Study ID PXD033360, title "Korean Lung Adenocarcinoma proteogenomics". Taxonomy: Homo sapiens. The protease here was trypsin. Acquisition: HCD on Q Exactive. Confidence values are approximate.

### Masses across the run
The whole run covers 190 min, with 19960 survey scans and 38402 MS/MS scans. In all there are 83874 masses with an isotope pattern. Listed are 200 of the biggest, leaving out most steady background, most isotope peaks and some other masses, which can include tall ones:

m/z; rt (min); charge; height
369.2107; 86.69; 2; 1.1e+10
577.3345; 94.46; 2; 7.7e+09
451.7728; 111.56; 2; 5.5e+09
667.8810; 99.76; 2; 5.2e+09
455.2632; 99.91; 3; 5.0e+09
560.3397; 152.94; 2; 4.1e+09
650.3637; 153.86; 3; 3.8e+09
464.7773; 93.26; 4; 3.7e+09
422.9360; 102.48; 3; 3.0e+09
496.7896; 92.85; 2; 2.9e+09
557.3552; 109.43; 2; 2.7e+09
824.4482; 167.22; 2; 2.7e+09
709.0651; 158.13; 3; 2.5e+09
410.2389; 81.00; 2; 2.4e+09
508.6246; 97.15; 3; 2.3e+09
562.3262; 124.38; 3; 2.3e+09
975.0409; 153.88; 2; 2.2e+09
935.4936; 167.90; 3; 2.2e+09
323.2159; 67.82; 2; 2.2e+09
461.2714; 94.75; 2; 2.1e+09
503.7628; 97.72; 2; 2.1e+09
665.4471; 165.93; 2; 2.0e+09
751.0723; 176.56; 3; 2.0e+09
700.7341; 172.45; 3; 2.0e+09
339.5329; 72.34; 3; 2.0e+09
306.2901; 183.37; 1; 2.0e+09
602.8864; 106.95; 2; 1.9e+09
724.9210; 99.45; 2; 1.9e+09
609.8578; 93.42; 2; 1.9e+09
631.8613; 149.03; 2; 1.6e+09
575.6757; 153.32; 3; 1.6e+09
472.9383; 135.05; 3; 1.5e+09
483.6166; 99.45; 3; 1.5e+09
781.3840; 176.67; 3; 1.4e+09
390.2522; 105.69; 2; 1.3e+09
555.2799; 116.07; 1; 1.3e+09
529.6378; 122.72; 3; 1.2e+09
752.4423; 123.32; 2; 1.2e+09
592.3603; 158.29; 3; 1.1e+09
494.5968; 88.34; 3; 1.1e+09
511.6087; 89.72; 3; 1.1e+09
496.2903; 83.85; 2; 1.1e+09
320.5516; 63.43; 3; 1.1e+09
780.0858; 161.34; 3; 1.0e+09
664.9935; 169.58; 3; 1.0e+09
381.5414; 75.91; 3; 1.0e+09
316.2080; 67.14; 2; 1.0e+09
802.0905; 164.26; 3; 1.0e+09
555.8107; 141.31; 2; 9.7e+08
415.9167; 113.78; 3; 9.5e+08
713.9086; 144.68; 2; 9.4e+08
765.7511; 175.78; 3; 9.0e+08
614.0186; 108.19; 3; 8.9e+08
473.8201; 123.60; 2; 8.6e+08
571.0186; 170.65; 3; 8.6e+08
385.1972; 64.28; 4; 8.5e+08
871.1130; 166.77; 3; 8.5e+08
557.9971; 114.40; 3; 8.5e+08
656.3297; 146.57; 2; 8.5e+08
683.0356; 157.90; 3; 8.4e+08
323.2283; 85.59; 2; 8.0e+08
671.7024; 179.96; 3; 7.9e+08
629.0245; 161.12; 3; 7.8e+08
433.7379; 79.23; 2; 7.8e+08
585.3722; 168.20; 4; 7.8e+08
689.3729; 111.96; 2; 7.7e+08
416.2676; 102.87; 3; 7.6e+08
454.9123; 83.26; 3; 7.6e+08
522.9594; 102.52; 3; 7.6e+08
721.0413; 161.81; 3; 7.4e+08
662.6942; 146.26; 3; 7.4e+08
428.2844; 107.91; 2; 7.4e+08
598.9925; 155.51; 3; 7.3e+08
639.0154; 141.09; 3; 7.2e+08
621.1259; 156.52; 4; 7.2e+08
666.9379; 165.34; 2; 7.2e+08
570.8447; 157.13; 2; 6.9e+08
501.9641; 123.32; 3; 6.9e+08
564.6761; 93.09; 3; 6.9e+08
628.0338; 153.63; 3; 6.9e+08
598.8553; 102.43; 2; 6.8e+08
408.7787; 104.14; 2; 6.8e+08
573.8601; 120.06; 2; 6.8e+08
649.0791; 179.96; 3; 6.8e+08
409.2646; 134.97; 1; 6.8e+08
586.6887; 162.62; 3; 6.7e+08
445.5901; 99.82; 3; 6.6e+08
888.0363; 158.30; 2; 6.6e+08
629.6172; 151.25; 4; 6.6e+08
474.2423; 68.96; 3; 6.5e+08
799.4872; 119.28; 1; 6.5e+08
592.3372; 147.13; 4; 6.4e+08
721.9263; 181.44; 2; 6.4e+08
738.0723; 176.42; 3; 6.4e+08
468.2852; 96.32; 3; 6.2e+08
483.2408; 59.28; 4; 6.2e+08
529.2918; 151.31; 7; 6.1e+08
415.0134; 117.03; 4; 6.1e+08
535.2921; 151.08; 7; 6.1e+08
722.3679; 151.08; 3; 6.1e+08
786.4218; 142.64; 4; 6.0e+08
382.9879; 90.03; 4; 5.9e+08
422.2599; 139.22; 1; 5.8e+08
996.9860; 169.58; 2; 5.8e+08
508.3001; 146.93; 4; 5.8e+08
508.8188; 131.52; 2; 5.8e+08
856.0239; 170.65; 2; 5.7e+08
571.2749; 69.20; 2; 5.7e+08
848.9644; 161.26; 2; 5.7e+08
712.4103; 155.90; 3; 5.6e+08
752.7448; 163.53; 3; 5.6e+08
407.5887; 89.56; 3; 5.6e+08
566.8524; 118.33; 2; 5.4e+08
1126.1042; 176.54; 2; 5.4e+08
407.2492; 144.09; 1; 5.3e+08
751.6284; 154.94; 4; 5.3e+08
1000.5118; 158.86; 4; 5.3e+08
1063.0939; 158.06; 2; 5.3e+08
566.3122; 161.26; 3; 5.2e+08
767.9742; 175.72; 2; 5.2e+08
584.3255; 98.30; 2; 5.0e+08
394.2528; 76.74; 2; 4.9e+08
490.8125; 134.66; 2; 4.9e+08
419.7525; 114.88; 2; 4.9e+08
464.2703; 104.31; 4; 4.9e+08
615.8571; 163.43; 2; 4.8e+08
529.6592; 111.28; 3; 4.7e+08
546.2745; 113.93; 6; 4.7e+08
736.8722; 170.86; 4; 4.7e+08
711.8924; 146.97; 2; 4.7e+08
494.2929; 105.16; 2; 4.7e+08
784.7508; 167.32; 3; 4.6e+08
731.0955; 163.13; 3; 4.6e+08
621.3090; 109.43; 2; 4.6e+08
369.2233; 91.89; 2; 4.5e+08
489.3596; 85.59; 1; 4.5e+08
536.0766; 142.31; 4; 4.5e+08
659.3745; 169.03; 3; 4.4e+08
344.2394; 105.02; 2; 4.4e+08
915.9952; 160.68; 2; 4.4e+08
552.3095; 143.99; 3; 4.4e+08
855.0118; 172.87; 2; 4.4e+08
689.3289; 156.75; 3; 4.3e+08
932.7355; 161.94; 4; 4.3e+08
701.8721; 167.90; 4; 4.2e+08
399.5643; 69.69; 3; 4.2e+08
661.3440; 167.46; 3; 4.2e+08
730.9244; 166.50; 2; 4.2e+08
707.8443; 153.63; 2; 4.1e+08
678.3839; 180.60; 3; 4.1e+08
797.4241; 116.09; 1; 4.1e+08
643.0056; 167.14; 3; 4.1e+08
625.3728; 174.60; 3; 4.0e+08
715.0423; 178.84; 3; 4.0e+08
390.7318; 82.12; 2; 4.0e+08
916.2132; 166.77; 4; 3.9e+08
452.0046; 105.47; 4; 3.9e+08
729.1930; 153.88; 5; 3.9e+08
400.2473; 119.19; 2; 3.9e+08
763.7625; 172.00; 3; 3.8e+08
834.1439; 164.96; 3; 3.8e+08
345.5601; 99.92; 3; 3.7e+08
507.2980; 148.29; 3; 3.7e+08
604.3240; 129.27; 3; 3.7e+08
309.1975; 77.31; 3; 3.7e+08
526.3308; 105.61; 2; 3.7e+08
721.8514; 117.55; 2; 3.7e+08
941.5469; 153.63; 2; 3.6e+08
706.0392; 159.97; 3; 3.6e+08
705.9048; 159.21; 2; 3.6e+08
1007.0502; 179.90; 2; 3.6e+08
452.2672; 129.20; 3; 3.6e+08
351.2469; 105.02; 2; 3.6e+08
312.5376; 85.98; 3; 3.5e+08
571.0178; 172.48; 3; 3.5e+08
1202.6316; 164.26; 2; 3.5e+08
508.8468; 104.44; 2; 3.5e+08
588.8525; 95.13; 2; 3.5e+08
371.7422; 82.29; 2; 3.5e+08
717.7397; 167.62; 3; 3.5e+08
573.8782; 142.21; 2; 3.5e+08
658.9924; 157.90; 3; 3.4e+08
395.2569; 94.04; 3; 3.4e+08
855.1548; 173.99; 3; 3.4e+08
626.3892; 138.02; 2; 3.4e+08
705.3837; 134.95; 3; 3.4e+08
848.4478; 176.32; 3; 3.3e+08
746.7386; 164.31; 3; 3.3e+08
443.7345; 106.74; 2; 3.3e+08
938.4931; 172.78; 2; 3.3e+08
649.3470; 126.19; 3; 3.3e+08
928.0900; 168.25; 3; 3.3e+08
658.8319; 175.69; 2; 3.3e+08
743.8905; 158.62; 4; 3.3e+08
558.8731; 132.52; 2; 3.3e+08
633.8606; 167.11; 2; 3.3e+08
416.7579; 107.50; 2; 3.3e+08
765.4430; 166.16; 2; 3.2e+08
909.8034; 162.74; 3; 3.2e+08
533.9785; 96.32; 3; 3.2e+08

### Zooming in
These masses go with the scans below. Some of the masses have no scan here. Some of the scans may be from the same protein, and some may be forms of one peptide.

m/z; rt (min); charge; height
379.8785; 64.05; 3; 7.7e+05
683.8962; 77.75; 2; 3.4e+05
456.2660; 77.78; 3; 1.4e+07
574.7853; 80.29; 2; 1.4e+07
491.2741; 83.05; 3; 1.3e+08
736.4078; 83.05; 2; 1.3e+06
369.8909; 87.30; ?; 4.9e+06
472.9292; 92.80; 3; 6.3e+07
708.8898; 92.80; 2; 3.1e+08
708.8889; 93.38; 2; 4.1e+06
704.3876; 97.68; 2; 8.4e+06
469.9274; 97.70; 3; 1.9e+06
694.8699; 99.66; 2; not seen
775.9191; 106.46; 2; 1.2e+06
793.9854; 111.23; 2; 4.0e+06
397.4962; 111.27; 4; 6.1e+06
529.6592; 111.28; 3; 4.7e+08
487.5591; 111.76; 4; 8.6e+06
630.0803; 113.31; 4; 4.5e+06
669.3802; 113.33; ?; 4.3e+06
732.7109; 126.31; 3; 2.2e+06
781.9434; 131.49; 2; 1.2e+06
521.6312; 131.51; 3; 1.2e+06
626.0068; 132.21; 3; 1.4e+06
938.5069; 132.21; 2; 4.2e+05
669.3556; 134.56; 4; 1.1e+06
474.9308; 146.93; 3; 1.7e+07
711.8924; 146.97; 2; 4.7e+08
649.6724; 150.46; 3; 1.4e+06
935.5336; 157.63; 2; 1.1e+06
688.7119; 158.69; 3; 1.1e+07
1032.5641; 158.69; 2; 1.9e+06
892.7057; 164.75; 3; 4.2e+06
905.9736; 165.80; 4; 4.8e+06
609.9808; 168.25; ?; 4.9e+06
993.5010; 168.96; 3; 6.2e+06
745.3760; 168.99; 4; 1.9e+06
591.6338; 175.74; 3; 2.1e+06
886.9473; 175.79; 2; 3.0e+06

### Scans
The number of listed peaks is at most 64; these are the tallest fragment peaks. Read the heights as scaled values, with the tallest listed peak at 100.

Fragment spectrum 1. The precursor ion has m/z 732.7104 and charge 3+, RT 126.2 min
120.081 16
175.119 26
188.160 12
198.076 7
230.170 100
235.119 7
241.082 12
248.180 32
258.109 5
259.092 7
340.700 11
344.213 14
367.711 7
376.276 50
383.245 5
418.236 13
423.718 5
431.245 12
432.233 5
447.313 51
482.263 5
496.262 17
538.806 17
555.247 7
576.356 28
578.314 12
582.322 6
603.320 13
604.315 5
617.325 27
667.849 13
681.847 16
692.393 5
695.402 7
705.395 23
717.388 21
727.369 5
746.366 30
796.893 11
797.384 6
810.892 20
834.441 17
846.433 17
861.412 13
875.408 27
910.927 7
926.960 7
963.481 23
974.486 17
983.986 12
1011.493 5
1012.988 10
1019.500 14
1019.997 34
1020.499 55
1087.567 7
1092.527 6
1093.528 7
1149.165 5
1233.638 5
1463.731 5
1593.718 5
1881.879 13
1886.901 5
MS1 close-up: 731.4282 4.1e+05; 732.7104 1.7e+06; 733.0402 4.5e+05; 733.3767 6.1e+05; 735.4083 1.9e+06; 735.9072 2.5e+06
Peptide call: [TMT6plex]-NSFREQLEEEEEAK[TMT6plex] - secure, 99%
From: Myosin-9 (MYH9, P35579)
Assignments:
cleaved tag	230.170
y2	447.313
y1	376.276
b10^2	746.366
y3	576.356
b8^2	617.325
b12^2	875.408
y4	705.395
y6	963.481
b4-NH3	717.388
b11^2	810.892
b6-NH3	974.486
y5	834.441
b6^2	496.262
b5-NH3	846.433
F immonium	120.081
b9^2	681.847
b1	344.213
int. EE-H2O	241.082
b3	578.314
b2	431.245
b4^2	367.711
y13^2	926.960
int. EE	259.092
b7-NH3	1087.567
b13^2	910.927
y7 13C	1093.528
y7	1092.527
b8	1233.638
b5^2	432.233
int. EQ	258.109
b5-NH3^2	423.718

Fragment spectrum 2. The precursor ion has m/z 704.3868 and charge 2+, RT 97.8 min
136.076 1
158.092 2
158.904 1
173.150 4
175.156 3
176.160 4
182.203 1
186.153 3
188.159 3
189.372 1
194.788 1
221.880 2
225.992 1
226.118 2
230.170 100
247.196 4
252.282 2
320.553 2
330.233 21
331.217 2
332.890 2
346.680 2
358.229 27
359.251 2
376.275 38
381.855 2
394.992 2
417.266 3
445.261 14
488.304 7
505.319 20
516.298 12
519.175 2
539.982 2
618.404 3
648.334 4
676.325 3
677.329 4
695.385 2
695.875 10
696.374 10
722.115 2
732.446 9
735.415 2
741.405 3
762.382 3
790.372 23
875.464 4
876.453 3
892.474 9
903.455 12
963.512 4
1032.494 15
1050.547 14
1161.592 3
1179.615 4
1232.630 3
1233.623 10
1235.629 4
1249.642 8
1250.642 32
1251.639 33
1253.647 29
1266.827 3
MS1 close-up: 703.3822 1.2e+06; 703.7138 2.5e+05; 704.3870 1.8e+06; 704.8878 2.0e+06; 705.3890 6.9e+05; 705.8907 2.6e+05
Peptide call: [TMT6plex]-QSAC[Carbamidomethyl]NLEK[TMT6plex] - secure, 99%
From: Myosin-9 (MYH9, P35579)
Assignments:
cleaved tag	230.170
y1	376.275
b1	358.229
b5	790.372
a1	330.233
y2	505.319
b7	1032.494
b2	445.261
y7	1050.547
b6	903.455
b3	516.298
precursor-NH3^2 13C	696.374
precursor-NH3^2	695.875
y5	892.474
y4	732.446
a3	488.304
a6	875.464
y6	963.512
a4	648.334
a2	417.266
b4	676.325
a5	762.382
y3	618.404
precursor-H2O^2	695.385
y1-NH3	359.251

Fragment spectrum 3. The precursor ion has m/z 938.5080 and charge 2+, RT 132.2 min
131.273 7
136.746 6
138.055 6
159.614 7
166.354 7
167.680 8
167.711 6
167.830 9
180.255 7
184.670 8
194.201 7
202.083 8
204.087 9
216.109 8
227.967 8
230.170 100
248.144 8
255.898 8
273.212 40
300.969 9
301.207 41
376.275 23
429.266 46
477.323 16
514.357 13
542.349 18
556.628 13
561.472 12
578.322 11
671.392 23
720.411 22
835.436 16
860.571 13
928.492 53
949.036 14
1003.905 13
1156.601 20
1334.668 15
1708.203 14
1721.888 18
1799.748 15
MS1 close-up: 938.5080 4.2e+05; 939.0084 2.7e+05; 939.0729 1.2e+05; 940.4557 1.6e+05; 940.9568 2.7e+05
Peptide call: [TMT6plex]-AQLEEQLDNETK[TMT6plex] - secure, 99%
From: Myosin-9 (MYH9, P35579)
Assignments:
cleaved tag	230.170
b6	928.492
b2	429.266
b1	301.207
a1	273.212
b4	671.392
y1	376.275
y4	720.411
b8	1156.601
b3	542.349
y5	835.436
y2	477.323
y9	1334.668
a3	514.357

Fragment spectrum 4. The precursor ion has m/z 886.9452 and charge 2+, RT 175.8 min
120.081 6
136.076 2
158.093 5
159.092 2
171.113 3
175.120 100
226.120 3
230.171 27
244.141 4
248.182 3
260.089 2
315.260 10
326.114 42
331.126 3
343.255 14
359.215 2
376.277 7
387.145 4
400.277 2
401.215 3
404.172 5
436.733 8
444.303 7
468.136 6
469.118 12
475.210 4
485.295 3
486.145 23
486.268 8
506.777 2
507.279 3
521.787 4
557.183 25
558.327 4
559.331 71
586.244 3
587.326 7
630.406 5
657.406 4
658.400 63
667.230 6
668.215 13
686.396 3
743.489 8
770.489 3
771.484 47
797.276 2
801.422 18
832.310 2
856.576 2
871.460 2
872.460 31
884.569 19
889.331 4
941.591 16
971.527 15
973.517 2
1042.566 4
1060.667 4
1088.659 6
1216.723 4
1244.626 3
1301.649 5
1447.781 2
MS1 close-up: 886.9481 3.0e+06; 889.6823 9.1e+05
Peptide call: [TMT6plex]-ITDVIIGFQAC[Carbamidomethyl]C[Trioxidation]R - probable, 90%
From: Myosin-9 (MYH9, P35579)
Assignments:
y1	175.120
b3	559.331
b4	658.400
b5	771.484
y2	326.114
cleaved tag	230.171
y4	557.183
y3	486.145
b6	884.569
b7	941.591
b1	343.255
y5-NH3	668.215
y3-NH3	469.118
a1	315.260
a5	743.489
b2	444.303
F immonium	120.081
b8	1088.659
y3-H2O	468.136
y1-NH3	158.093
a4	630.406
b9	1216.723
a8	1060.667
y7	889.331
int. IG	171.113
y6	832.310
a6	856.576
b11	1447.781

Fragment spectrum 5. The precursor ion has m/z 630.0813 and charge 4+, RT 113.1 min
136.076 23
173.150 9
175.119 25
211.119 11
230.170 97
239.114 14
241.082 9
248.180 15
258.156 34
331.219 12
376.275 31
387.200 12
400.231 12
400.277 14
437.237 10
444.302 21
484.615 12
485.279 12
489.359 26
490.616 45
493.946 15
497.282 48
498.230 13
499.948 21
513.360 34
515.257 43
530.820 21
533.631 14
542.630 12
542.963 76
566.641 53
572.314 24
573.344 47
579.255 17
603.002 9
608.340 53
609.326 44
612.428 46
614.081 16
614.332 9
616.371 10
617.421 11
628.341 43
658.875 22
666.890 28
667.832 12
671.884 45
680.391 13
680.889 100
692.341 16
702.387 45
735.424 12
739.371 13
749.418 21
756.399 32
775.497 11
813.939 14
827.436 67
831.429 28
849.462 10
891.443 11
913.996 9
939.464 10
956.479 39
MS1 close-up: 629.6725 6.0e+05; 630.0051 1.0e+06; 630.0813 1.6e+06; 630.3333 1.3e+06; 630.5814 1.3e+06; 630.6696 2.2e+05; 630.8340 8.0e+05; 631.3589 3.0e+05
Peptide call: [TMT6plex]-TLEEEAK[TMT6plex]THEAQIQEM[Oxidation]R - secure, 99%
From: Myosin-9 (MYH9, P35579)
Assignments:
b8^2	680.889
cleaved tag	230.170
b10^3	542.963
y7-CH4SO	827.436
b11^3	566.641
b3	573.344
b8-H2O^2	671.884
b4	702.387
b12^3	609.326
y5-CH4SO	628.341
y4-CH4SO	515.257
y8-CH4SO	956.479
y2-CH4SO	258.156
y6-CH4SO	756.399
b5	831.429
y1	175.119
b9^2	749.418
b2	444.302
b9^3	499.948
y4	579.255
precursor-CH4SO^4	614.081
y5	692.341
b10^2	813.939
b1	331.219
y3-CH4SO	387.200
y7	891.443
b11^2	849.462
precursor-CH4SO^4 13C	614.332

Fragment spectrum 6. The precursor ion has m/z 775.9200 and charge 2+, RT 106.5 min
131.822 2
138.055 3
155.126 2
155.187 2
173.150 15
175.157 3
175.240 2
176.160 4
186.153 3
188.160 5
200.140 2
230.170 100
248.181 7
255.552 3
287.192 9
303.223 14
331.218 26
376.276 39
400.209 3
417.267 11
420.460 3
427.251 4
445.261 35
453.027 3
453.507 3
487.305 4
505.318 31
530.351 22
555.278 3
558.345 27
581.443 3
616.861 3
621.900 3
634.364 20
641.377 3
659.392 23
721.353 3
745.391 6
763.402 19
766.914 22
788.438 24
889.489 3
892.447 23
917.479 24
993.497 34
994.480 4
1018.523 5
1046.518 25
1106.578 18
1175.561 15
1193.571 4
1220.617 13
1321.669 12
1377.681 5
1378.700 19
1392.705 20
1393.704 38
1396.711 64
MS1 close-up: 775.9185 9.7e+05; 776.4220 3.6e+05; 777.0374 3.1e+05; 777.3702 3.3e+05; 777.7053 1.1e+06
Peptide call: [TMT6plex]-TNLTEEEEK[TMT6plex] - secure, 99%
From: Myosin-9 (MYH9, P35579)
Assignments:
cleaved tag	230.170
y1	376.276
b2	445.261
y6	993.497
y2	505.318
b3	558.345
b1	331.218
b7	1046.518
b6	917.479
b5	788.438
b4	659.392
y5	892.447
precursor-H2O^2	766.914
a3	530.351
y3	634.364
y4	763.402
y7	1106.578
b8	1175.561
a1	303.223
y8	1220.617
a2	417.267
y4-H2O	745.391
a7	1018.523
b2-H2O	427.251
y2-H2O	487.305
b4-H2O	641.377
a6	889.489

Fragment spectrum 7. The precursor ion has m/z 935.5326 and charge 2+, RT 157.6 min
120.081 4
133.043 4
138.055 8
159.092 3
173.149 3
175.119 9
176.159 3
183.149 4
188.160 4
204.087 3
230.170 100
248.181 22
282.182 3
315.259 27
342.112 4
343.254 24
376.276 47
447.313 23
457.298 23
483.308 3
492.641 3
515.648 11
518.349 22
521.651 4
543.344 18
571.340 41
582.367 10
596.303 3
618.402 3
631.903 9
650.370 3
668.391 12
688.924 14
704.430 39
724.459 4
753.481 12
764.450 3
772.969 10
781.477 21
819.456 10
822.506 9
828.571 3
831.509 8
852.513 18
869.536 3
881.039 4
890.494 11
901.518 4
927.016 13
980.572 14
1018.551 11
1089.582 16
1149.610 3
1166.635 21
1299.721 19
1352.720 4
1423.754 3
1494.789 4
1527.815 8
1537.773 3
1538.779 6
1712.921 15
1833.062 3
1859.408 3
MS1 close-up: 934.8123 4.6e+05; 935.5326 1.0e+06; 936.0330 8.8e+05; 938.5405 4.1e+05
Peptide call: [TMT6plex]-INNPLAQADWAAK[TMT6plex] - secure, 99%
From: Myosin-9 (MYH9, P35579)
Assignments:
cleaved tag	230.170
y1	376.276
b3	571.340
y4	704.430
a1	315.259
b1	343.254
b2	457.298
y2	447.313
y3	518.349
b5	781.477
b9	1166.635
y10	1299.721
a3	543.344
b6	852.513
y8	1089.582
b7	980.572
precursor-NH3^2	927.016
b4	668.391
a5	753.481
y7	1018.551
y6	890.494
y5	819.456
y12	1527.815
b12	1494.789
b10	1352.720
W immonium	159.092
b9-NH3	1149.610
b5-NH3	764.450
int. PLA	282.182
int. PLAQAD	596.303
b11	1423.754
y10^2	650.370

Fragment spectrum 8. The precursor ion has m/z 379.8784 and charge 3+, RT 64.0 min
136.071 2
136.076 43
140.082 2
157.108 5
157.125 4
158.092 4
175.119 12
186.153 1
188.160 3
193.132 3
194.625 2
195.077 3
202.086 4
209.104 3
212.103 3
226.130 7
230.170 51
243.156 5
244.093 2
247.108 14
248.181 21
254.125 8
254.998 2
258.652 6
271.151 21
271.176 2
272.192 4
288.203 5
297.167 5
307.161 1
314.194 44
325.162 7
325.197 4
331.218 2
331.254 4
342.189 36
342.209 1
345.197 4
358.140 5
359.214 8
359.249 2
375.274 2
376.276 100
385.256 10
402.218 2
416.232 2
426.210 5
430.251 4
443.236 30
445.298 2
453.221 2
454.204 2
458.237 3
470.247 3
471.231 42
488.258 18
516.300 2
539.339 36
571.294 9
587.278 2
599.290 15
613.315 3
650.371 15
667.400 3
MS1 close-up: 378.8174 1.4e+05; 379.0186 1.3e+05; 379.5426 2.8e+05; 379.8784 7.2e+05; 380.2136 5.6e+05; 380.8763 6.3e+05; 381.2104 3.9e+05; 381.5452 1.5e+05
Peptide call: RNAEQYK[TMT6plex] - secure, 98%
From: Myosin-9 (MYH9, P35579)
Assignments:
y1	376.276
cleaved tag	230.170
a3	314.194
Y immonium	136.076
b4	471.231
y2	539.339
b3	342.189
a4	443.236
b2	271.151
y3-NH3	650.371
b5	599.290
a5	571.294
b2-NH3	254.125
b3-NH3	325.162
a2	243.156
y3	667.400
y1-NH3	359.249
b4-H2O	453.221
b4-NH3	454.204

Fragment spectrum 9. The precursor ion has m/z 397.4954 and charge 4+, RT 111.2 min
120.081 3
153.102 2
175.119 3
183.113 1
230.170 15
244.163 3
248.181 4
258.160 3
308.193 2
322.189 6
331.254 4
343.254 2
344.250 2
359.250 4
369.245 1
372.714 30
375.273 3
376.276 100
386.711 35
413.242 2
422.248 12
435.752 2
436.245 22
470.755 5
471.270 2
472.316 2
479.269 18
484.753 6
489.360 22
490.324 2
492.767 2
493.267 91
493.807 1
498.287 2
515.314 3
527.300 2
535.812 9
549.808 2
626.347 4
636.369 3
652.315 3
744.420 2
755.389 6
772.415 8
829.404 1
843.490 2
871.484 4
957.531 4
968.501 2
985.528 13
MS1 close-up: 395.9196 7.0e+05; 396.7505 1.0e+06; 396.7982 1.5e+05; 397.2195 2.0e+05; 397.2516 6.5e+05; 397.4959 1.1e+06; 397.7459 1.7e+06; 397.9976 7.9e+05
Peptide call: [TMT6plex]-REQEVNILK[TMT6plex] - secure, 99%
From: Myosin-9 (MYH9, P35579)
Assignments:
y1	376.276
b6^2	493.267
b4^2	386.711
b5^2	436.245
y2	489.360
cleaved tag	230.170
b6	985.528
b4	772.415
b4-NH3	755.389
b6-NH3^2	484.753
b3^2	322.189
b5	871.484
b3-NH3	626.347
y1-NH3	359.250
a6	957.531
b2	515.314
b2^2	258.160
b7^2	549.808
b2-NH3	498.287
a4	744.420
b6-NH3	968.501
a5	843.490

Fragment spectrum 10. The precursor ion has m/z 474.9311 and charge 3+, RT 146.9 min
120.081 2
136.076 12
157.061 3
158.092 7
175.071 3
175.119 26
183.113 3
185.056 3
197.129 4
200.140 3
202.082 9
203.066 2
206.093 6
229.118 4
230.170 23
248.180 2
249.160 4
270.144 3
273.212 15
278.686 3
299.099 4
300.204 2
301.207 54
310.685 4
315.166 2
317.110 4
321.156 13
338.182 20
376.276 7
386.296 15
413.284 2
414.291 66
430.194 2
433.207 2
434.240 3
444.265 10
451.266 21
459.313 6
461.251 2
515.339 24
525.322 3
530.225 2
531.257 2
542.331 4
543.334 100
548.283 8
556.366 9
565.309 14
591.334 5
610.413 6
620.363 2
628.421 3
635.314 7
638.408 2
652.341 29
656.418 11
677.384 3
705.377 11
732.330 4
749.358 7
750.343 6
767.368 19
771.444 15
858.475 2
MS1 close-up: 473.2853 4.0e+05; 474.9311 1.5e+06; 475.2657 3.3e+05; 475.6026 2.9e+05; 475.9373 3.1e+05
Peptide call: [TMT6plex]-ALELDSNLYR - secure, 99%
From: Myosin-9 (MYH9, P35579)
Assignments:
b3	543.334
b2	414.291
b1	301.207
y5	652.341
y1	175.119
a3	515.339
cleaved tag	230.170
y3	451.266
y2	338.182
y6	767.368
b5	771.444
a2	386.296
a1	273.212
y4	565.309
y2-NH3	321.156
Y immonium	136.076
b4	656.418
int. SN	202.082
y4-NH3	548.283
y1-NH3	158.092
y5-NH3	635.314
y6-H2O	749.358
y6-NH3	750.343
int. DSN	317.110
int. LD	229.118
int. DSN-H2O	299.099
int. DS-CO	175.071
y3-NH3	434.240
b3-H2O	525.322
int. DS-H2O	185.056
a4	628.421
int. SNL	315.166
int. DS	203.066
b4-H2O	638.408
int. LDSN	430.194
b6	858.475

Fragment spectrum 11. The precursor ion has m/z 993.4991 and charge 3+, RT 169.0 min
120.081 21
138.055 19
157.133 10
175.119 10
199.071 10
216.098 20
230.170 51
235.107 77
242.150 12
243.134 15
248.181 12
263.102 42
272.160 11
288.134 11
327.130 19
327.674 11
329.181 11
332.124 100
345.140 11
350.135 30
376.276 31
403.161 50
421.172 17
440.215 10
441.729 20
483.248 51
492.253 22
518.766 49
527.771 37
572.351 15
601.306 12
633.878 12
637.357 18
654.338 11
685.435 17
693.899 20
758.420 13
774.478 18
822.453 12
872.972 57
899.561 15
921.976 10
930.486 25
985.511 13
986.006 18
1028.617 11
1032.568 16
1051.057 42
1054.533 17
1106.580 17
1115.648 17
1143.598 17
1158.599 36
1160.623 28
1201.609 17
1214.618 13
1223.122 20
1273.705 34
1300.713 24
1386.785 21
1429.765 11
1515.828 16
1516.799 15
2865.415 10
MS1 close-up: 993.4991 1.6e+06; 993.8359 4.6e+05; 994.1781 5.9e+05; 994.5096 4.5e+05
Peptide call: DFSALESQLQDTQELLQEENRQK[TMT6plex] - secure, 99%
From: Myosin-9 (MYH9, P35579)
Assignments:
b3-H2O	332.124
a2	235.107
y12^2	872.972
cleaved tag	230.170
b4-H2O	403.161
y15^2	1051.057
b2	263.102
y17^2	1158.599
y8	1273.705
y1	376.276
b3	350.135
y7	1160.623
y13^2	930.486
y9	1386.785
F immonium	120.081
int. SQ	216.098
y9^2	693.899
y18^2	1223.122
int. ESQ-H2O	327.130
y4	774.478
y14-NH3^2	986.006
y8^2	637.357
b4	421.172
y16-NH3^2	1106.580
y7-NH3	1143.598
y6	1032.568
y10	1515.828
int. LE	243.134
y10^2	758.420
y18-NH3^2	1214.618
y14-H2O^2	985.511
y11^2	822.453
int. QL	242.150
int. ESQ	345.140
int. SQL	329.181
int. SAL	272.160
y13-NH3^2	921.976

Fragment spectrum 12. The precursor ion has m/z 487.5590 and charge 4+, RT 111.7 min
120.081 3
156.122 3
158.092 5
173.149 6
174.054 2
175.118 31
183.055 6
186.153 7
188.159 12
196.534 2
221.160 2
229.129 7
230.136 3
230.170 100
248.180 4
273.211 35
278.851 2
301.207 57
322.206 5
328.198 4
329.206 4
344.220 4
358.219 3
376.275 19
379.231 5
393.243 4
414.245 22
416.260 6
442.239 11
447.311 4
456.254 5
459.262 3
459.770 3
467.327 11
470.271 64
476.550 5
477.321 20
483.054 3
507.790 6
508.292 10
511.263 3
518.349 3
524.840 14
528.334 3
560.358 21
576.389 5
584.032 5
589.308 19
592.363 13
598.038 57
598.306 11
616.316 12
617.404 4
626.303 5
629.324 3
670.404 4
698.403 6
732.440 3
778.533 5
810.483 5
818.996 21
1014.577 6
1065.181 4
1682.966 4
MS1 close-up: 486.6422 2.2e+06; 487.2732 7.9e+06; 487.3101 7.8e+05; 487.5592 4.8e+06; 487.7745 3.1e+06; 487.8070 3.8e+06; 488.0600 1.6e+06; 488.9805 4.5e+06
Peptide call: [TMT6plex]-VRTELADK[TMT6plex]VTK[TMT6plex] - probable, 95%
From: Myosin-9 (MYH9, P35579)
Assignments:
cleaved tag	230.170
y6^2	560.358
y2	477.321
y1	376.275
y5^2	524.840
y4^2	467.327
b4-NH3	698.403
b7	1014.577
b7^2	507.790
y3	576.389
precursor-H2O^4	483.054
b4^2	358.219

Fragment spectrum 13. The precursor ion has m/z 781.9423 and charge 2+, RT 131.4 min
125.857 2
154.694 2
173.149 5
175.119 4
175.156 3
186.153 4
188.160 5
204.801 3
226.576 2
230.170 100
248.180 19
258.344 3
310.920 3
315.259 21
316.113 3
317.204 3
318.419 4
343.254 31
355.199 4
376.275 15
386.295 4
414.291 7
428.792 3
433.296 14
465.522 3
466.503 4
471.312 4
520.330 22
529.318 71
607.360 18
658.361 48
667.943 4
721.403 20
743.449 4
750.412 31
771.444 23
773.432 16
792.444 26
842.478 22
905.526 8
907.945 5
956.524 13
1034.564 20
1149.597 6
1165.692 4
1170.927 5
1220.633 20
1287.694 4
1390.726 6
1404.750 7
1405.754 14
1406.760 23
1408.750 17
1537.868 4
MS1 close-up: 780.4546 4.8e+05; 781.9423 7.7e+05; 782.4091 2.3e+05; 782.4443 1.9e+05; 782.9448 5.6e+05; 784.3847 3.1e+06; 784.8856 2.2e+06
Peptide call: [TMT6plex]-LADEIANSSGK[TMT6plex] - secure, 99%
From: Myosin-9 (MYH9, P35579)
Assignments:
cleaved tag	230.170
b3	529.318
b4	658.361
b1	343.254
y6	792.444
b5	771.444
b6	842.478
y3	520.330
a1	315.259
y8	1034.564
y5	721.403
y10	1220.633
y4	607.360
precursor-NH3^2	773.432
y1	376.275
y2	433.296
b7	956.524
y7	905.526
b2	414.291
y9	1149.597
a5	743.449
a2	386.295
int. ADE	316.113

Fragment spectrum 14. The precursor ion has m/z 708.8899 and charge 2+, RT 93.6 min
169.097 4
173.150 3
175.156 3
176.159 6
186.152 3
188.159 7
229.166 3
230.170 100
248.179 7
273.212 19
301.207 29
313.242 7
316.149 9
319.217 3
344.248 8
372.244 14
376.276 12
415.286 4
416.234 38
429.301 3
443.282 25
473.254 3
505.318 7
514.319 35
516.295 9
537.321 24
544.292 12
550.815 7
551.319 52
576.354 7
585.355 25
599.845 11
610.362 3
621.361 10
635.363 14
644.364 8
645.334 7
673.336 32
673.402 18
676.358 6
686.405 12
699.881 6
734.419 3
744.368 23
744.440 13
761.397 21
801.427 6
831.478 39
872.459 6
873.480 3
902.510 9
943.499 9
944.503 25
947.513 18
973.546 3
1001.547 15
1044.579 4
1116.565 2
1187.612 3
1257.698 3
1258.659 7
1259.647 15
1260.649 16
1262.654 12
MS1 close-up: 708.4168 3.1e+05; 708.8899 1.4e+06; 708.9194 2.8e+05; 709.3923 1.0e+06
Peptide call: [TMT6plex]-ADGAEAK[TMT6plex]PAE - secure, 99%
From: Myosin-9 (MYH9, P35579)
Assignments:
cleaved tag	230.170
b7^2	551.319
b2	416.234
b5	673.336
b1	301.207
b6	744.368
a1	273.212
y4	673.402
y8	1001.547
b9^2	635.363
y5	744.440
b4	544.292
b8^2	599.845
a4	516.295
y3	316.149
precursor-H2O^2	699.881
b3	473.254
y6	873.480
y9	1116.565

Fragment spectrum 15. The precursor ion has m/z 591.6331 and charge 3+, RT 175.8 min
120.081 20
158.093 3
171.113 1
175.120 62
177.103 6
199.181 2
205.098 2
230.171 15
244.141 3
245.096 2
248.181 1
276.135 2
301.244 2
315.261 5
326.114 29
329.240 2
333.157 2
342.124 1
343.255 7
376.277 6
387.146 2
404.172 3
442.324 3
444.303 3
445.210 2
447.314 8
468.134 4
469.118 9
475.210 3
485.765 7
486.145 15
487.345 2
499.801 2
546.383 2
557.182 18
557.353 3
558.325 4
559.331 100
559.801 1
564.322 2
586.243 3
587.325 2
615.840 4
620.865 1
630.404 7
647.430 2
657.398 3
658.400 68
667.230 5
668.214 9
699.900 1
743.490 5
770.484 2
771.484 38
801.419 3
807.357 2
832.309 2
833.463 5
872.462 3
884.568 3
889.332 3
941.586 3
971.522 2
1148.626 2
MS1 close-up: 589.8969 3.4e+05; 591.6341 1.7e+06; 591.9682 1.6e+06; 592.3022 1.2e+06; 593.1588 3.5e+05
Same neutral mass as scan 4, at another charge and at about the same time. The peaks in common include that scan's b6, b7, y1, y2, y3, y4, y6 and y7.
Peptide call: [TMT6plex]-ITDVIIGFQAC[Carbamidomethyl]C[Trioxidation]R - probable, 90%
From: Myosin-9 (MYH9, P35579)
Assignments:
b3	559.331
b4	658.400
y1	175.120
b5	771.484
y2	326.114
F immonium	120.081
y4	557.182
cleaved tag	230.171
y3	486.145
y5-NH3	668.214
y3-NH3	469.118
a4	630.404
b1	343.255
int. GF-CO	177.103
a1	315.261
a5	743.490
y3-H2O	468.134
b7	941.586
b2	444.303
y1-NH3	158.093
y7	889.332
b6	884.568
int. GF	205.098
int. GFQ	333.157
y6	832.309
int. FQ	276.135
int. IG	171.113

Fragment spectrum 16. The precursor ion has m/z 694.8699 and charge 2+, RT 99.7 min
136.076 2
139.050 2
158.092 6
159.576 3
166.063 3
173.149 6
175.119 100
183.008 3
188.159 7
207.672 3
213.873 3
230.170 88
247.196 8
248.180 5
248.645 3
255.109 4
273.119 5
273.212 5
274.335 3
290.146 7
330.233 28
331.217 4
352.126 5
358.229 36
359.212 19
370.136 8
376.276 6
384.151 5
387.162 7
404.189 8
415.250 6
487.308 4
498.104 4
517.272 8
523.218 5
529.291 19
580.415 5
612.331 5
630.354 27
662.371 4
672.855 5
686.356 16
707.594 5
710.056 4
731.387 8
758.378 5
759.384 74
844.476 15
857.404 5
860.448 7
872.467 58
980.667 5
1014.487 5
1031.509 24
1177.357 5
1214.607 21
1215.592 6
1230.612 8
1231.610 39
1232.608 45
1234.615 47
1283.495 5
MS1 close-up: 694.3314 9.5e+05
Peptide call: [TMT6plex]-QGNTELINDR - secure, 99%
From: Myosin-9 (MYH9, P35579)
Assignments:
y1	175.119
cleaved tag	230.170
b5	759.384
b6	872.467
b1	358.229
a1	330.233
y5	630.354
y9	1031.509
b3	529.291
precursor-NH3^2	686.356
a6	844.476
a5	731.387
y3	404.189
y4	517.272
y7	860.448
y3-NH3	387.162
y2	290.146
b2	415.250
y1-NH3	158.092
y2-NH3	273.119
b4-H2O	612.331
y9-NH3	1014.487

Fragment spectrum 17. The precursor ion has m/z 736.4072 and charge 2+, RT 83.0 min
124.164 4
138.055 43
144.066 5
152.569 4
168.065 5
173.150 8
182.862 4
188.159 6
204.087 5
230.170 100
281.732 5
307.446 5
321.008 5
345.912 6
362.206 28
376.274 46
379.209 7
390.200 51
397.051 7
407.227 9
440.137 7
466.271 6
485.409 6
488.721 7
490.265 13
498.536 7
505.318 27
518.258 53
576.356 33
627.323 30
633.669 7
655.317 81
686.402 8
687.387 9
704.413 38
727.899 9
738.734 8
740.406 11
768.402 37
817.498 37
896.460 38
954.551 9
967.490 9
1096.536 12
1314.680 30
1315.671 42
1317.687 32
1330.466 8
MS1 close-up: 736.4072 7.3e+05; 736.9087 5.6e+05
Peptide call: [TMT6plex]-C[Carbamidomethyl]QHLQAEK[TMT6plex] - secure, 99%
From: Myosin-9 (MYH9, P35579)
Assignments:
cleaved tag	230.170
b3	655.317
b2	518.258
b1	390.200
y1	376.274
y4	704.413
b5	896.460
y5	817.498
b4	768.402
y3	576.356
a3	627.323
a1	362.206
y2	505.318
a2	490.265
b7	1096.536
a4	740.406
precursor-NH3^2	727.899
y6	954.551
b6	967.490
y4-NH3	687.387
y4-H2O	686.402
int. QHL	379.209

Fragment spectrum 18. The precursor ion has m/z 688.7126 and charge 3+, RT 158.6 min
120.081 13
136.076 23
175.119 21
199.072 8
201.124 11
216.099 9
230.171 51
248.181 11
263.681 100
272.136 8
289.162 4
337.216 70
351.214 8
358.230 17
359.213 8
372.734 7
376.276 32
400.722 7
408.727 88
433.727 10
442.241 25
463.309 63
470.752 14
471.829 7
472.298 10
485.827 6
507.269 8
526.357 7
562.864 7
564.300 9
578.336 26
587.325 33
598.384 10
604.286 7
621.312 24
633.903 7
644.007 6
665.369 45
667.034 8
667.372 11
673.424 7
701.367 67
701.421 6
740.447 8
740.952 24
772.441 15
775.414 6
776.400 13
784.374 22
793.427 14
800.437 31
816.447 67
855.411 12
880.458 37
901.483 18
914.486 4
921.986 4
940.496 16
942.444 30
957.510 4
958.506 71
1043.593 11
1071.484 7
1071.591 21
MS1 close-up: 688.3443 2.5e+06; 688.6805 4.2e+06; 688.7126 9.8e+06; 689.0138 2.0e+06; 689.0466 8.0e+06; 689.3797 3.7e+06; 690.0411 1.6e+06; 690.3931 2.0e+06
Peptide call: [TMT6plex]-ELDNVTGLLSQSDSK[TMT6plex] - secure, 99%
From: Myosin-9 (MYH9, P35579)
Assignments:
b7	958.506
b4	701.367
y2	463.309
cleaved tag	230.171
y4	665.369
y6	880.458
b3	587.325
y1	376.276
b5	800.437
y3	578.336
b8	1071.591
b6	901.483
b7-H2O	940.496
a5	772.441
y5	793.427
y5-NH3	776.400
a8	1043.593
b2	472.298
b1	359.213
y5-H2O	775.414

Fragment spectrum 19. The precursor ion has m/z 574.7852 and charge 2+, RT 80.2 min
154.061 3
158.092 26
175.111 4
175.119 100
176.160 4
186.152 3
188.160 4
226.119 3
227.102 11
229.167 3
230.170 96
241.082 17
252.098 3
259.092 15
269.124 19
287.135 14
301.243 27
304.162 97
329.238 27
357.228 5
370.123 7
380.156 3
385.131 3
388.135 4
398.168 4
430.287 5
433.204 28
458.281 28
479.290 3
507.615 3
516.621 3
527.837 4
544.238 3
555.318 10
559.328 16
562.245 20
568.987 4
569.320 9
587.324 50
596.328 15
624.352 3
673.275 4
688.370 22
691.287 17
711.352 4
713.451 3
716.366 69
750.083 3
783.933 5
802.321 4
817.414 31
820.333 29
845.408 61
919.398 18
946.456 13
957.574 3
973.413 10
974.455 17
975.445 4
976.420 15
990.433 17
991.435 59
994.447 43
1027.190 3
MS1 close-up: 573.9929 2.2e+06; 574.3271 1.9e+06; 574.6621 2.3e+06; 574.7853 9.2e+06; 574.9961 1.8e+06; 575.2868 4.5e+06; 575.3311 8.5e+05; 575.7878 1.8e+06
Peptide call: [TMT6plex]-VEEEEER - secure, 99%
From: Myosin-9 (MYH9, P35579) (or a close relative)
Assignments:
y1	175.119
y2	304.162
cleaved tag	230.170
b4	716.366
b5	845.408
b3	587.324
a5	817.414
y6	820.333
b2	458.281
y3	433.204
b1	329.238
a1	301.243
y1-NH3	158.092
a4	688.370
y4	562.245
y5	691.287
int. EE-H2O	241.082
b6	974.455
a3	559.328
int. EE	259.092
y2-NH3	287.135
a6	946.456
int. EEE-H2O	370.123
a2	430.287
y6-H2O	802.321
y5-H2O	673.275
int. EEE	388.135
y4-H2O	544.238

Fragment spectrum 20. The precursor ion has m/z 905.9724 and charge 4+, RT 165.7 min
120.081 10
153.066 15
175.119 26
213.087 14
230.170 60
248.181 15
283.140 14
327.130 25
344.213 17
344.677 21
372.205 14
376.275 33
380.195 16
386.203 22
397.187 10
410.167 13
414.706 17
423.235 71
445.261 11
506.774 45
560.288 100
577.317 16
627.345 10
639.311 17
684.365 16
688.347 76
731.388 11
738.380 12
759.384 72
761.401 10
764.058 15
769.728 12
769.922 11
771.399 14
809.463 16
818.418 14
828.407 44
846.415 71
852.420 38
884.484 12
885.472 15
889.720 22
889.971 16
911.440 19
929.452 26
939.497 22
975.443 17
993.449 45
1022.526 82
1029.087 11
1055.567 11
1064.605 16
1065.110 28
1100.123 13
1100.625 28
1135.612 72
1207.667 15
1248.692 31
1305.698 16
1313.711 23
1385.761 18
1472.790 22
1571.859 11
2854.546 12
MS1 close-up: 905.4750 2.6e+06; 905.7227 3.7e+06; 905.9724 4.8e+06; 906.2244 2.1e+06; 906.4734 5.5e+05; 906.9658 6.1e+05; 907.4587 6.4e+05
Peptide call: [TMT6plex]-NTDQASM[Oxidation]PDNTAAQK[TMT6plex]VSHLLGINVTDFTR as its M+2 isotope - secure, 99%
From: Myosin-9 (MYH9, P35579)
Assignments:
b3	560.288
y9	1022.526
b4	688.347
y10	1135.612
b5	759.384
y3	423.235
b6	846.415
cleaved tag	230.170
b7	993.449
b6-H2O	828.407
y7	852.420
y11	1248.692
y18^2 13C	1100.625
y17^2 13C	1065.110
y1	175.119
b7-CH4SO	929.452
int. PDN	327.130
y22^2	1313.711
y13	1472.790
y12	1385.761
y5	639.311
b1	344.213
b7-H2O	975.443
y17^2	1064.605
y20^2	1207.667
int. PD	213.087
a6	818.418
y18^2	1100.123
y6	738.380
y14	1571.859
b2	445.261
a5	731.388
y16^2	1029.087
F immonium	120.081

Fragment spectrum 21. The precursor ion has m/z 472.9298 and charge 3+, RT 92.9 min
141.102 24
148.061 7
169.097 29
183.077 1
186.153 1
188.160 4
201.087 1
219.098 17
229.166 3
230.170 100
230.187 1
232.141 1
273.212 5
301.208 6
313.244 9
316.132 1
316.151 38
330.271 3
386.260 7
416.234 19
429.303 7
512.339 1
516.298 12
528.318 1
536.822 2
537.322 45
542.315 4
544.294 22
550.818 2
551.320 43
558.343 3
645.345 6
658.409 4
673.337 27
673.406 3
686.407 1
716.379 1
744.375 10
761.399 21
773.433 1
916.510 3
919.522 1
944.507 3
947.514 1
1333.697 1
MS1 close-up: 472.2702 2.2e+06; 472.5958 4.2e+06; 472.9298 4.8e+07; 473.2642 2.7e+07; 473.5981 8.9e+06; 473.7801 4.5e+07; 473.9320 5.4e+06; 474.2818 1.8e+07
Same neutral mass as scan 14, in a different charge state. The peaks in common include that scan's b1, b2, b4, b5, b6, b7^2, y3 and y4.
Peptide call: [TMT6plex]-ADGAEAK[TMT6plex]PAE - secure, 99%
From: Myosin-9 (MYH9, P35579)
Assignments:
cleaved tag	230.170
b7^2	551.320
y3	316.151
int. PA	169.097
b5	673.337
int. PA-CO	141.102
b4	544.294
b2	416.234
y2	219.098
a4	516.298
b6	744.375
y1	148.061
int. AK[TMT6plex]	429.303
a5	645.345
b1	301.208
a1	273.212
b7-H2O^2	542.315
int. EAK[TMT6plex]	558.343
y4	673.406
a6	716.379
y2-H2O	201.087

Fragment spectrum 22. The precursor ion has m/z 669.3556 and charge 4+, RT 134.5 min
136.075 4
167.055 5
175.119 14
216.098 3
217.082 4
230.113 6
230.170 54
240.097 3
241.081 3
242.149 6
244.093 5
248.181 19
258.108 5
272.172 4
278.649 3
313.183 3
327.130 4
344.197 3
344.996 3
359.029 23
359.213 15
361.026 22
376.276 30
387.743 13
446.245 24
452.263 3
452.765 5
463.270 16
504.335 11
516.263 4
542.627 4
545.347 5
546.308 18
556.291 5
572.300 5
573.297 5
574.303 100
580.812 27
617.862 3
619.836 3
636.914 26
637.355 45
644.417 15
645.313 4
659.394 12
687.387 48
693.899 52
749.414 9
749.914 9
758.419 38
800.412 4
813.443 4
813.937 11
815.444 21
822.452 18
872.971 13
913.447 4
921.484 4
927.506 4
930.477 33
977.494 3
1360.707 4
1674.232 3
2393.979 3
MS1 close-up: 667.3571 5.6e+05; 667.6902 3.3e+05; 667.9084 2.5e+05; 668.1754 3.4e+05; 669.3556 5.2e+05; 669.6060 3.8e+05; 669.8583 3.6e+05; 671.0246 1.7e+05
Relative to scan 11, this peptide measures about 304.08 Da lighter. Shared peaks include that scan's y1, y8^2, y9^2, y10^2, y11^2 and y12^2.
Peptide call: [TMT6plex]-ESQLQDTQELLQEENRQK[TMT6plex] - secure, 99%
From: Myosin-9 (MYH9, P35579)
Assignments:
b3	574.303
cleaved tag	230.170
y9^2	693.899
b4	687.387
y8^2	637.355
y10^2	758.419
b6	930.477
y1	376.276
y7^2	580.812
b2	446.245
b5	815.444
a3	546.308
y11^2	822.452
b1	359.213
y12^2	872.971
y4^2	387.743
a4	659.394
y11-NH3^2	813.937
y2	504.335
y10-NH3^2	749.914
y10-H2O^2	749.414
int. TQ	230.113
int. QL	242.149
b3-H2O	556.291
int. QD	244.093
int. QE	258.108
y7-NH3^2	572.300
y13-H2O^2	921.484
int. DT	217.082
y11-H2O^2	813.443
b6-NH3	913.447
int. SQ	216.098
y5^2	452.263
int. QE-H2O	240.097

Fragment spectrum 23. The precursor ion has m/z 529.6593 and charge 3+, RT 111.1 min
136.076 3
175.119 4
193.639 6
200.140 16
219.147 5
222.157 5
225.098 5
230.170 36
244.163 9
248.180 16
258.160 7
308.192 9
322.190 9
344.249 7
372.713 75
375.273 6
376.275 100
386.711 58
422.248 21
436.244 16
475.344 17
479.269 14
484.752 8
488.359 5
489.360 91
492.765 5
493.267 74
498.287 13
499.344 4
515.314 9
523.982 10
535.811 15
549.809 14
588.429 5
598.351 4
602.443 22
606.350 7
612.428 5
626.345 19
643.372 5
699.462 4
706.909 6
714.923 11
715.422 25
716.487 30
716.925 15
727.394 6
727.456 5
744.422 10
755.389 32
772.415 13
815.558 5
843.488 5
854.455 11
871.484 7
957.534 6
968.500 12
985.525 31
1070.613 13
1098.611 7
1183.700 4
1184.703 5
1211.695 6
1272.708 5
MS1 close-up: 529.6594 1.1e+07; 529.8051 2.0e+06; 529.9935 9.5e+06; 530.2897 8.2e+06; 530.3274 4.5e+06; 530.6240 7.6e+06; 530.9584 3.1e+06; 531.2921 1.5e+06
The same neutral mass as scan 9, at another charge and at about the same time. The peaks in common include scan 9's b4^2, b5, b5^2, b6, b6^2, b7^2, y1 and y2.
Peptide call: [TMT6plex]-REQEVNILK[TMT6plex] - secure, 99%
From: Myosin-9 (MYH9, P35579)
Assignments:
y1	376.275
y2	489.360
b6^2	493.267
b4^2	386.711
cleaved tag	230.170
b4-NH3	755.389
b6	985.525
y4	716.487
y3	602.443
b3-NH3	626.345
b5^2	436.244
b7^2	549.809
b4	772.415
a7	1070.613
b2-NH3	498.287
b6-NH3	968.500
b5-NH3	854.455
a4	744.422
precursor-NH3^3	523.982
b2	515.314
b3^2	322.190
b6-NH3^2	484.752
b5	871.484
b2^2	258.160
b8^2	606.350
b7	1098.611
b1^2	193.639
a6	957.534
b8	1211.695
a5	843.488
y5	815.558
b3	643.372
a8 13C	1184.703
a8	1183.700
y4-NH3	699.462

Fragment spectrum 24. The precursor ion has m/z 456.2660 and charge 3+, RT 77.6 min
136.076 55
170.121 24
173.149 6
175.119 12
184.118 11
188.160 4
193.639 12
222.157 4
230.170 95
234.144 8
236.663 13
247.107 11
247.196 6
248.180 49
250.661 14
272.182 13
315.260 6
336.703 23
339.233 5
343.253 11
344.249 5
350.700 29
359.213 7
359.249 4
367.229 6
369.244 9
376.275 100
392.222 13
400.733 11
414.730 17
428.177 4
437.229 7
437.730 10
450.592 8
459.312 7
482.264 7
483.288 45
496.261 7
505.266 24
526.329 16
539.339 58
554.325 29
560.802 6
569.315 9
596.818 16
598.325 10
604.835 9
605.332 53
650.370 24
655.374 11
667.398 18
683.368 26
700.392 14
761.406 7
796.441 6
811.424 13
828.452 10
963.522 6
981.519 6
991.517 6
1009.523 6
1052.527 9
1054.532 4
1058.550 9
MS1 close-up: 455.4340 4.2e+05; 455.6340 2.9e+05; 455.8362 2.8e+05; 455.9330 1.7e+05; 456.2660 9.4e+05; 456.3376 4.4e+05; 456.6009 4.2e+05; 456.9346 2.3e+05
Compared with scan 8, this peptide measures about 229.16 Da heavier. Recurring here: scan 8's y1, y2 and y3. Shifted by that mass: that scan's b4 to 700.392, b5 to 828.452.
Peptide call: [TMT6plex]-RNAEQYK[TMT6plex] - secure, 99%
From: Myosin-9 (MYH9, P35579)
Assignments:
y1	376.275
cleaved tag	230.170
y2	539.339
Y immonium	136.076
b2-NH3	483.288
b4^2	350.700
b3-NH3	554.325
b4-NH3	683.368
y3-NH3	650.370
y3	667.398
b5^2	414.730
b4	700.392
b2^2	250.661
b5-NH3	811.424
b1^2	193.639
b5	828.452
precursor-NH3^3	450.592
b6^2	496.261
b6	991.517
y6	981.519
y4	796.441
a6	963.522
y1-NH3	359.249

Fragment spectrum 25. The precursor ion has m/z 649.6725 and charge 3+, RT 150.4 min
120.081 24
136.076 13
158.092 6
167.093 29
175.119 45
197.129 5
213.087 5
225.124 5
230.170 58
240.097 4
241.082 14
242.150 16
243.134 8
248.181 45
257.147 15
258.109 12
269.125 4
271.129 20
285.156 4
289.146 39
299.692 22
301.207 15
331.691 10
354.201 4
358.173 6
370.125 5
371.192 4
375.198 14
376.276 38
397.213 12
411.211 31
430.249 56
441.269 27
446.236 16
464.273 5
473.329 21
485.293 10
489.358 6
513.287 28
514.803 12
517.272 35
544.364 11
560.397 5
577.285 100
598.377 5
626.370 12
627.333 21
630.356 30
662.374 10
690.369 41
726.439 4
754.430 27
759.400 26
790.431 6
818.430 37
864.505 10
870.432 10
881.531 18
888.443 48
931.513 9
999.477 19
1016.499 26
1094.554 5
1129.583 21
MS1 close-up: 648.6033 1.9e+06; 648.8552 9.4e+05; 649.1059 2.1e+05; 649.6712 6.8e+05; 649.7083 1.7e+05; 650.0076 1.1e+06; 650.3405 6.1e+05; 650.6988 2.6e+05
Peptide call: [TMT6plex]-AEM[Oxidation]IQLQEELAAAER - secure, 99%
From: Myosin-9 (MYH9, P35579)
Assignments:
b3	577.285
cleaved tag	230.170
b2	430.249
y8	888.443
y1	175.119
b4	690.369
b5	818.430
y5	517.272
y6	630.356
b3-CH4SO	513.287
b5-CH4SO	754.430
y7	759.400
y9	1016.499
y10	1129.583
y9-NH3	999.477
int. IQ	242.150
y4	446.236
b1	301.207
y3	375.198
b4-CH4SO	626.370
int. QE	258.109
a4	662.374
y8-H2O	870.432
b6	931.513
int. EL	243.134
y3-NH3	358.173
a5	790.431
y1-NH3	158.092
int. EL-H2O	225.124
int. QE-H2O	240.097
int. LQE	371.192

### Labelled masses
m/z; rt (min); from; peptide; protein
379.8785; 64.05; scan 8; RNAEQYK[TMT6plex]; MYH9
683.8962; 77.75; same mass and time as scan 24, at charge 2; [TMT6plex]-RNAEQYK[TMT6plex]; MYH9
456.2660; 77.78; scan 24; [TMT6plex]-RNAEQYK[TMT6plex]; MYH9
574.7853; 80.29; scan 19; [TMT6plex]-VEEEEER; MYH9 (or a close relative)
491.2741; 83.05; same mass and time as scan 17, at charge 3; [TMT6plex]-C[Carbamidomethyl]QHLQAEK[TMT6plex]; MYH9
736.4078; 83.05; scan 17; [TMT6plex]-C[Carbamidomethyl]QHLQAEK[TMT6plex]; MYH9
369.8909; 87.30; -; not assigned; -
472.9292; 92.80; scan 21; [TMT6plex]-ADGAEAK[TMT6plex]PAE; MYH9
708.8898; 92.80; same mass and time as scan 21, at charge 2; [TMT6plex]-ADGAEAK[TMT6plex]PAE; MYH9
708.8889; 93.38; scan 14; [TMT6plex]-ADGAEAK[TMT6plex]PAE; MYH9
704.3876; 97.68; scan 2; [TMT6plex]-QSAC[Carbamidomethyl]NLEK[TMT6plex]; MYH9
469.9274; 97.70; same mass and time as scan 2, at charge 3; [TMT6plex]-QSAC[Carbamidomethyl]NLEK[TMT6plex]; MYH9
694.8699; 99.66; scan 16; [TMT6plex]-QGNTELINDR; MYH9
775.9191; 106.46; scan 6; [TMT6plex]-TNLTEEEEK[TMT6plex]; MYH9
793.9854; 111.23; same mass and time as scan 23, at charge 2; [TMT6plex]-REQEVNILK[TMT6plex]; MYH9
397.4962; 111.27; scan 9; [TMT6plex]-REQEVNILK[TMT6plex]; MYH9
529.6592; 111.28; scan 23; [TMT6plex]-REQEVNILK[TMT6plex]; MYH9
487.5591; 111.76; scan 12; [TMT6plex]-VRTELADK[TMT6plex]VTK[TMT6plex]; MYH9
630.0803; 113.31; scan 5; [TMT6plex]-TLEEEAK[TMT6plex]THEAQIQEM[Oxidation]R; MYH9
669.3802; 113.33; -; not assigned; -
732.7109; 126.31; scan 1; [TMT6plex]-NSFREQLEEEEEAK[TMT6plex]; MYH9
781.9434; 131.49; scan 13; [TMT6plex]-LADEIANSSGK[TMT6plex]; MYH9
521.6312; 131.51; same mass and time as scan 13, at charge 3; [TMT6plex]-LADEIANSSGK[TMT6plex]; MYH9
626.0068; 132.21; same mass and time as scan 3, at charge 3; [TMT6plex]-AQLEEQLDNETK[TMT6plex]; MYH9
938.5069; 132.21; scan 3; [TMT6plex]-AQLEEQLDNETK[TMT6plex]; MYH9
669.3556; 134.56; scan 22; [TMT6plex]-ESQLQDTQELLQEENRQK[TMT6plex]; MYH9
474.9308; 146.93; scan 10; [TMT6plex]-ALELDSNLYR; MYH9
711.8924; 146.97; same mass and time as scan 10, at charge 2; [TMT6plex]-ALELDSNLYR; MYH9
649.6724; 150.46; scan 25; [TMT6plex]-AEM[Oxidation]IQLQEELAAAER; MYH9
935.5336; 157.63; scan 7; [TMT6plex]-INNPLAQADWAAK[TMT6plex]; MYH9
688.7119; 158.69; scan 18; [TMT6plex]-ELDNVTGLLSQSDSK[TMT6plex]; MYH9
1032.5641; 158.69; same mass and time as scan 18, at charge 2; [TMT6plex]-ELDNVTGLLSQSDSK[TMT6plex]; MYH9
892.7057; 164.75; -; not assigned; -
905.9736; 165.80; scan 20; [TMT6plex]-NTDQASM[Oxidation]PDNTAAQK[TMT6plex]VSHLLGINVTDFTR as its M+2 isotope; MYH9
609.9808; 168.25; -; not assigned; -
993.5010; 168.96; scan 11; DFSALESQLQDTQELLQEENRQK[TMT6plex]; MYH9
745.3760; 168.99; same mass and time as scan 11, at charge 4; DFSALESQLQDTQELLQEENRQK[TMT6plex]; MYH9
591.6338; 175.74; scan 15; [TMT6plex]-ITDVIIGFQAC[Carbamidomethyl]C[Trioxidation]R; MYH9
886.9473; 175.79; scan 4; [TMT6plex]-ITDVIIGFQAC[Carbamidomethyl]C[Trioxidation]R; MYH9

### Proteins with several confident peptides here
- Scans 1, 2, 3, 4, 5, 6, 7, 8, 9, 10, 11, 12, 13, 14, 15, 16, 17, 18, 19, 20, 21, 22, 23, 24 and 25: 21 peptides of Myosin-9 (MYH9, P35579). These scans cover residues 17-29, 359-387, 746-755, 779-791, 924-938, 1006-1014, 1165-1173, 1175-1191, 1267-1277, 1281-1295, 1302-1324, 1339-1352, 1434-1441, 1680-1694, 1706-1716, 1742-1751, 1817-1828, 1856-1862 and 1951-1960 of its 1960 residues. 1 of the peptides could also come from a close relative.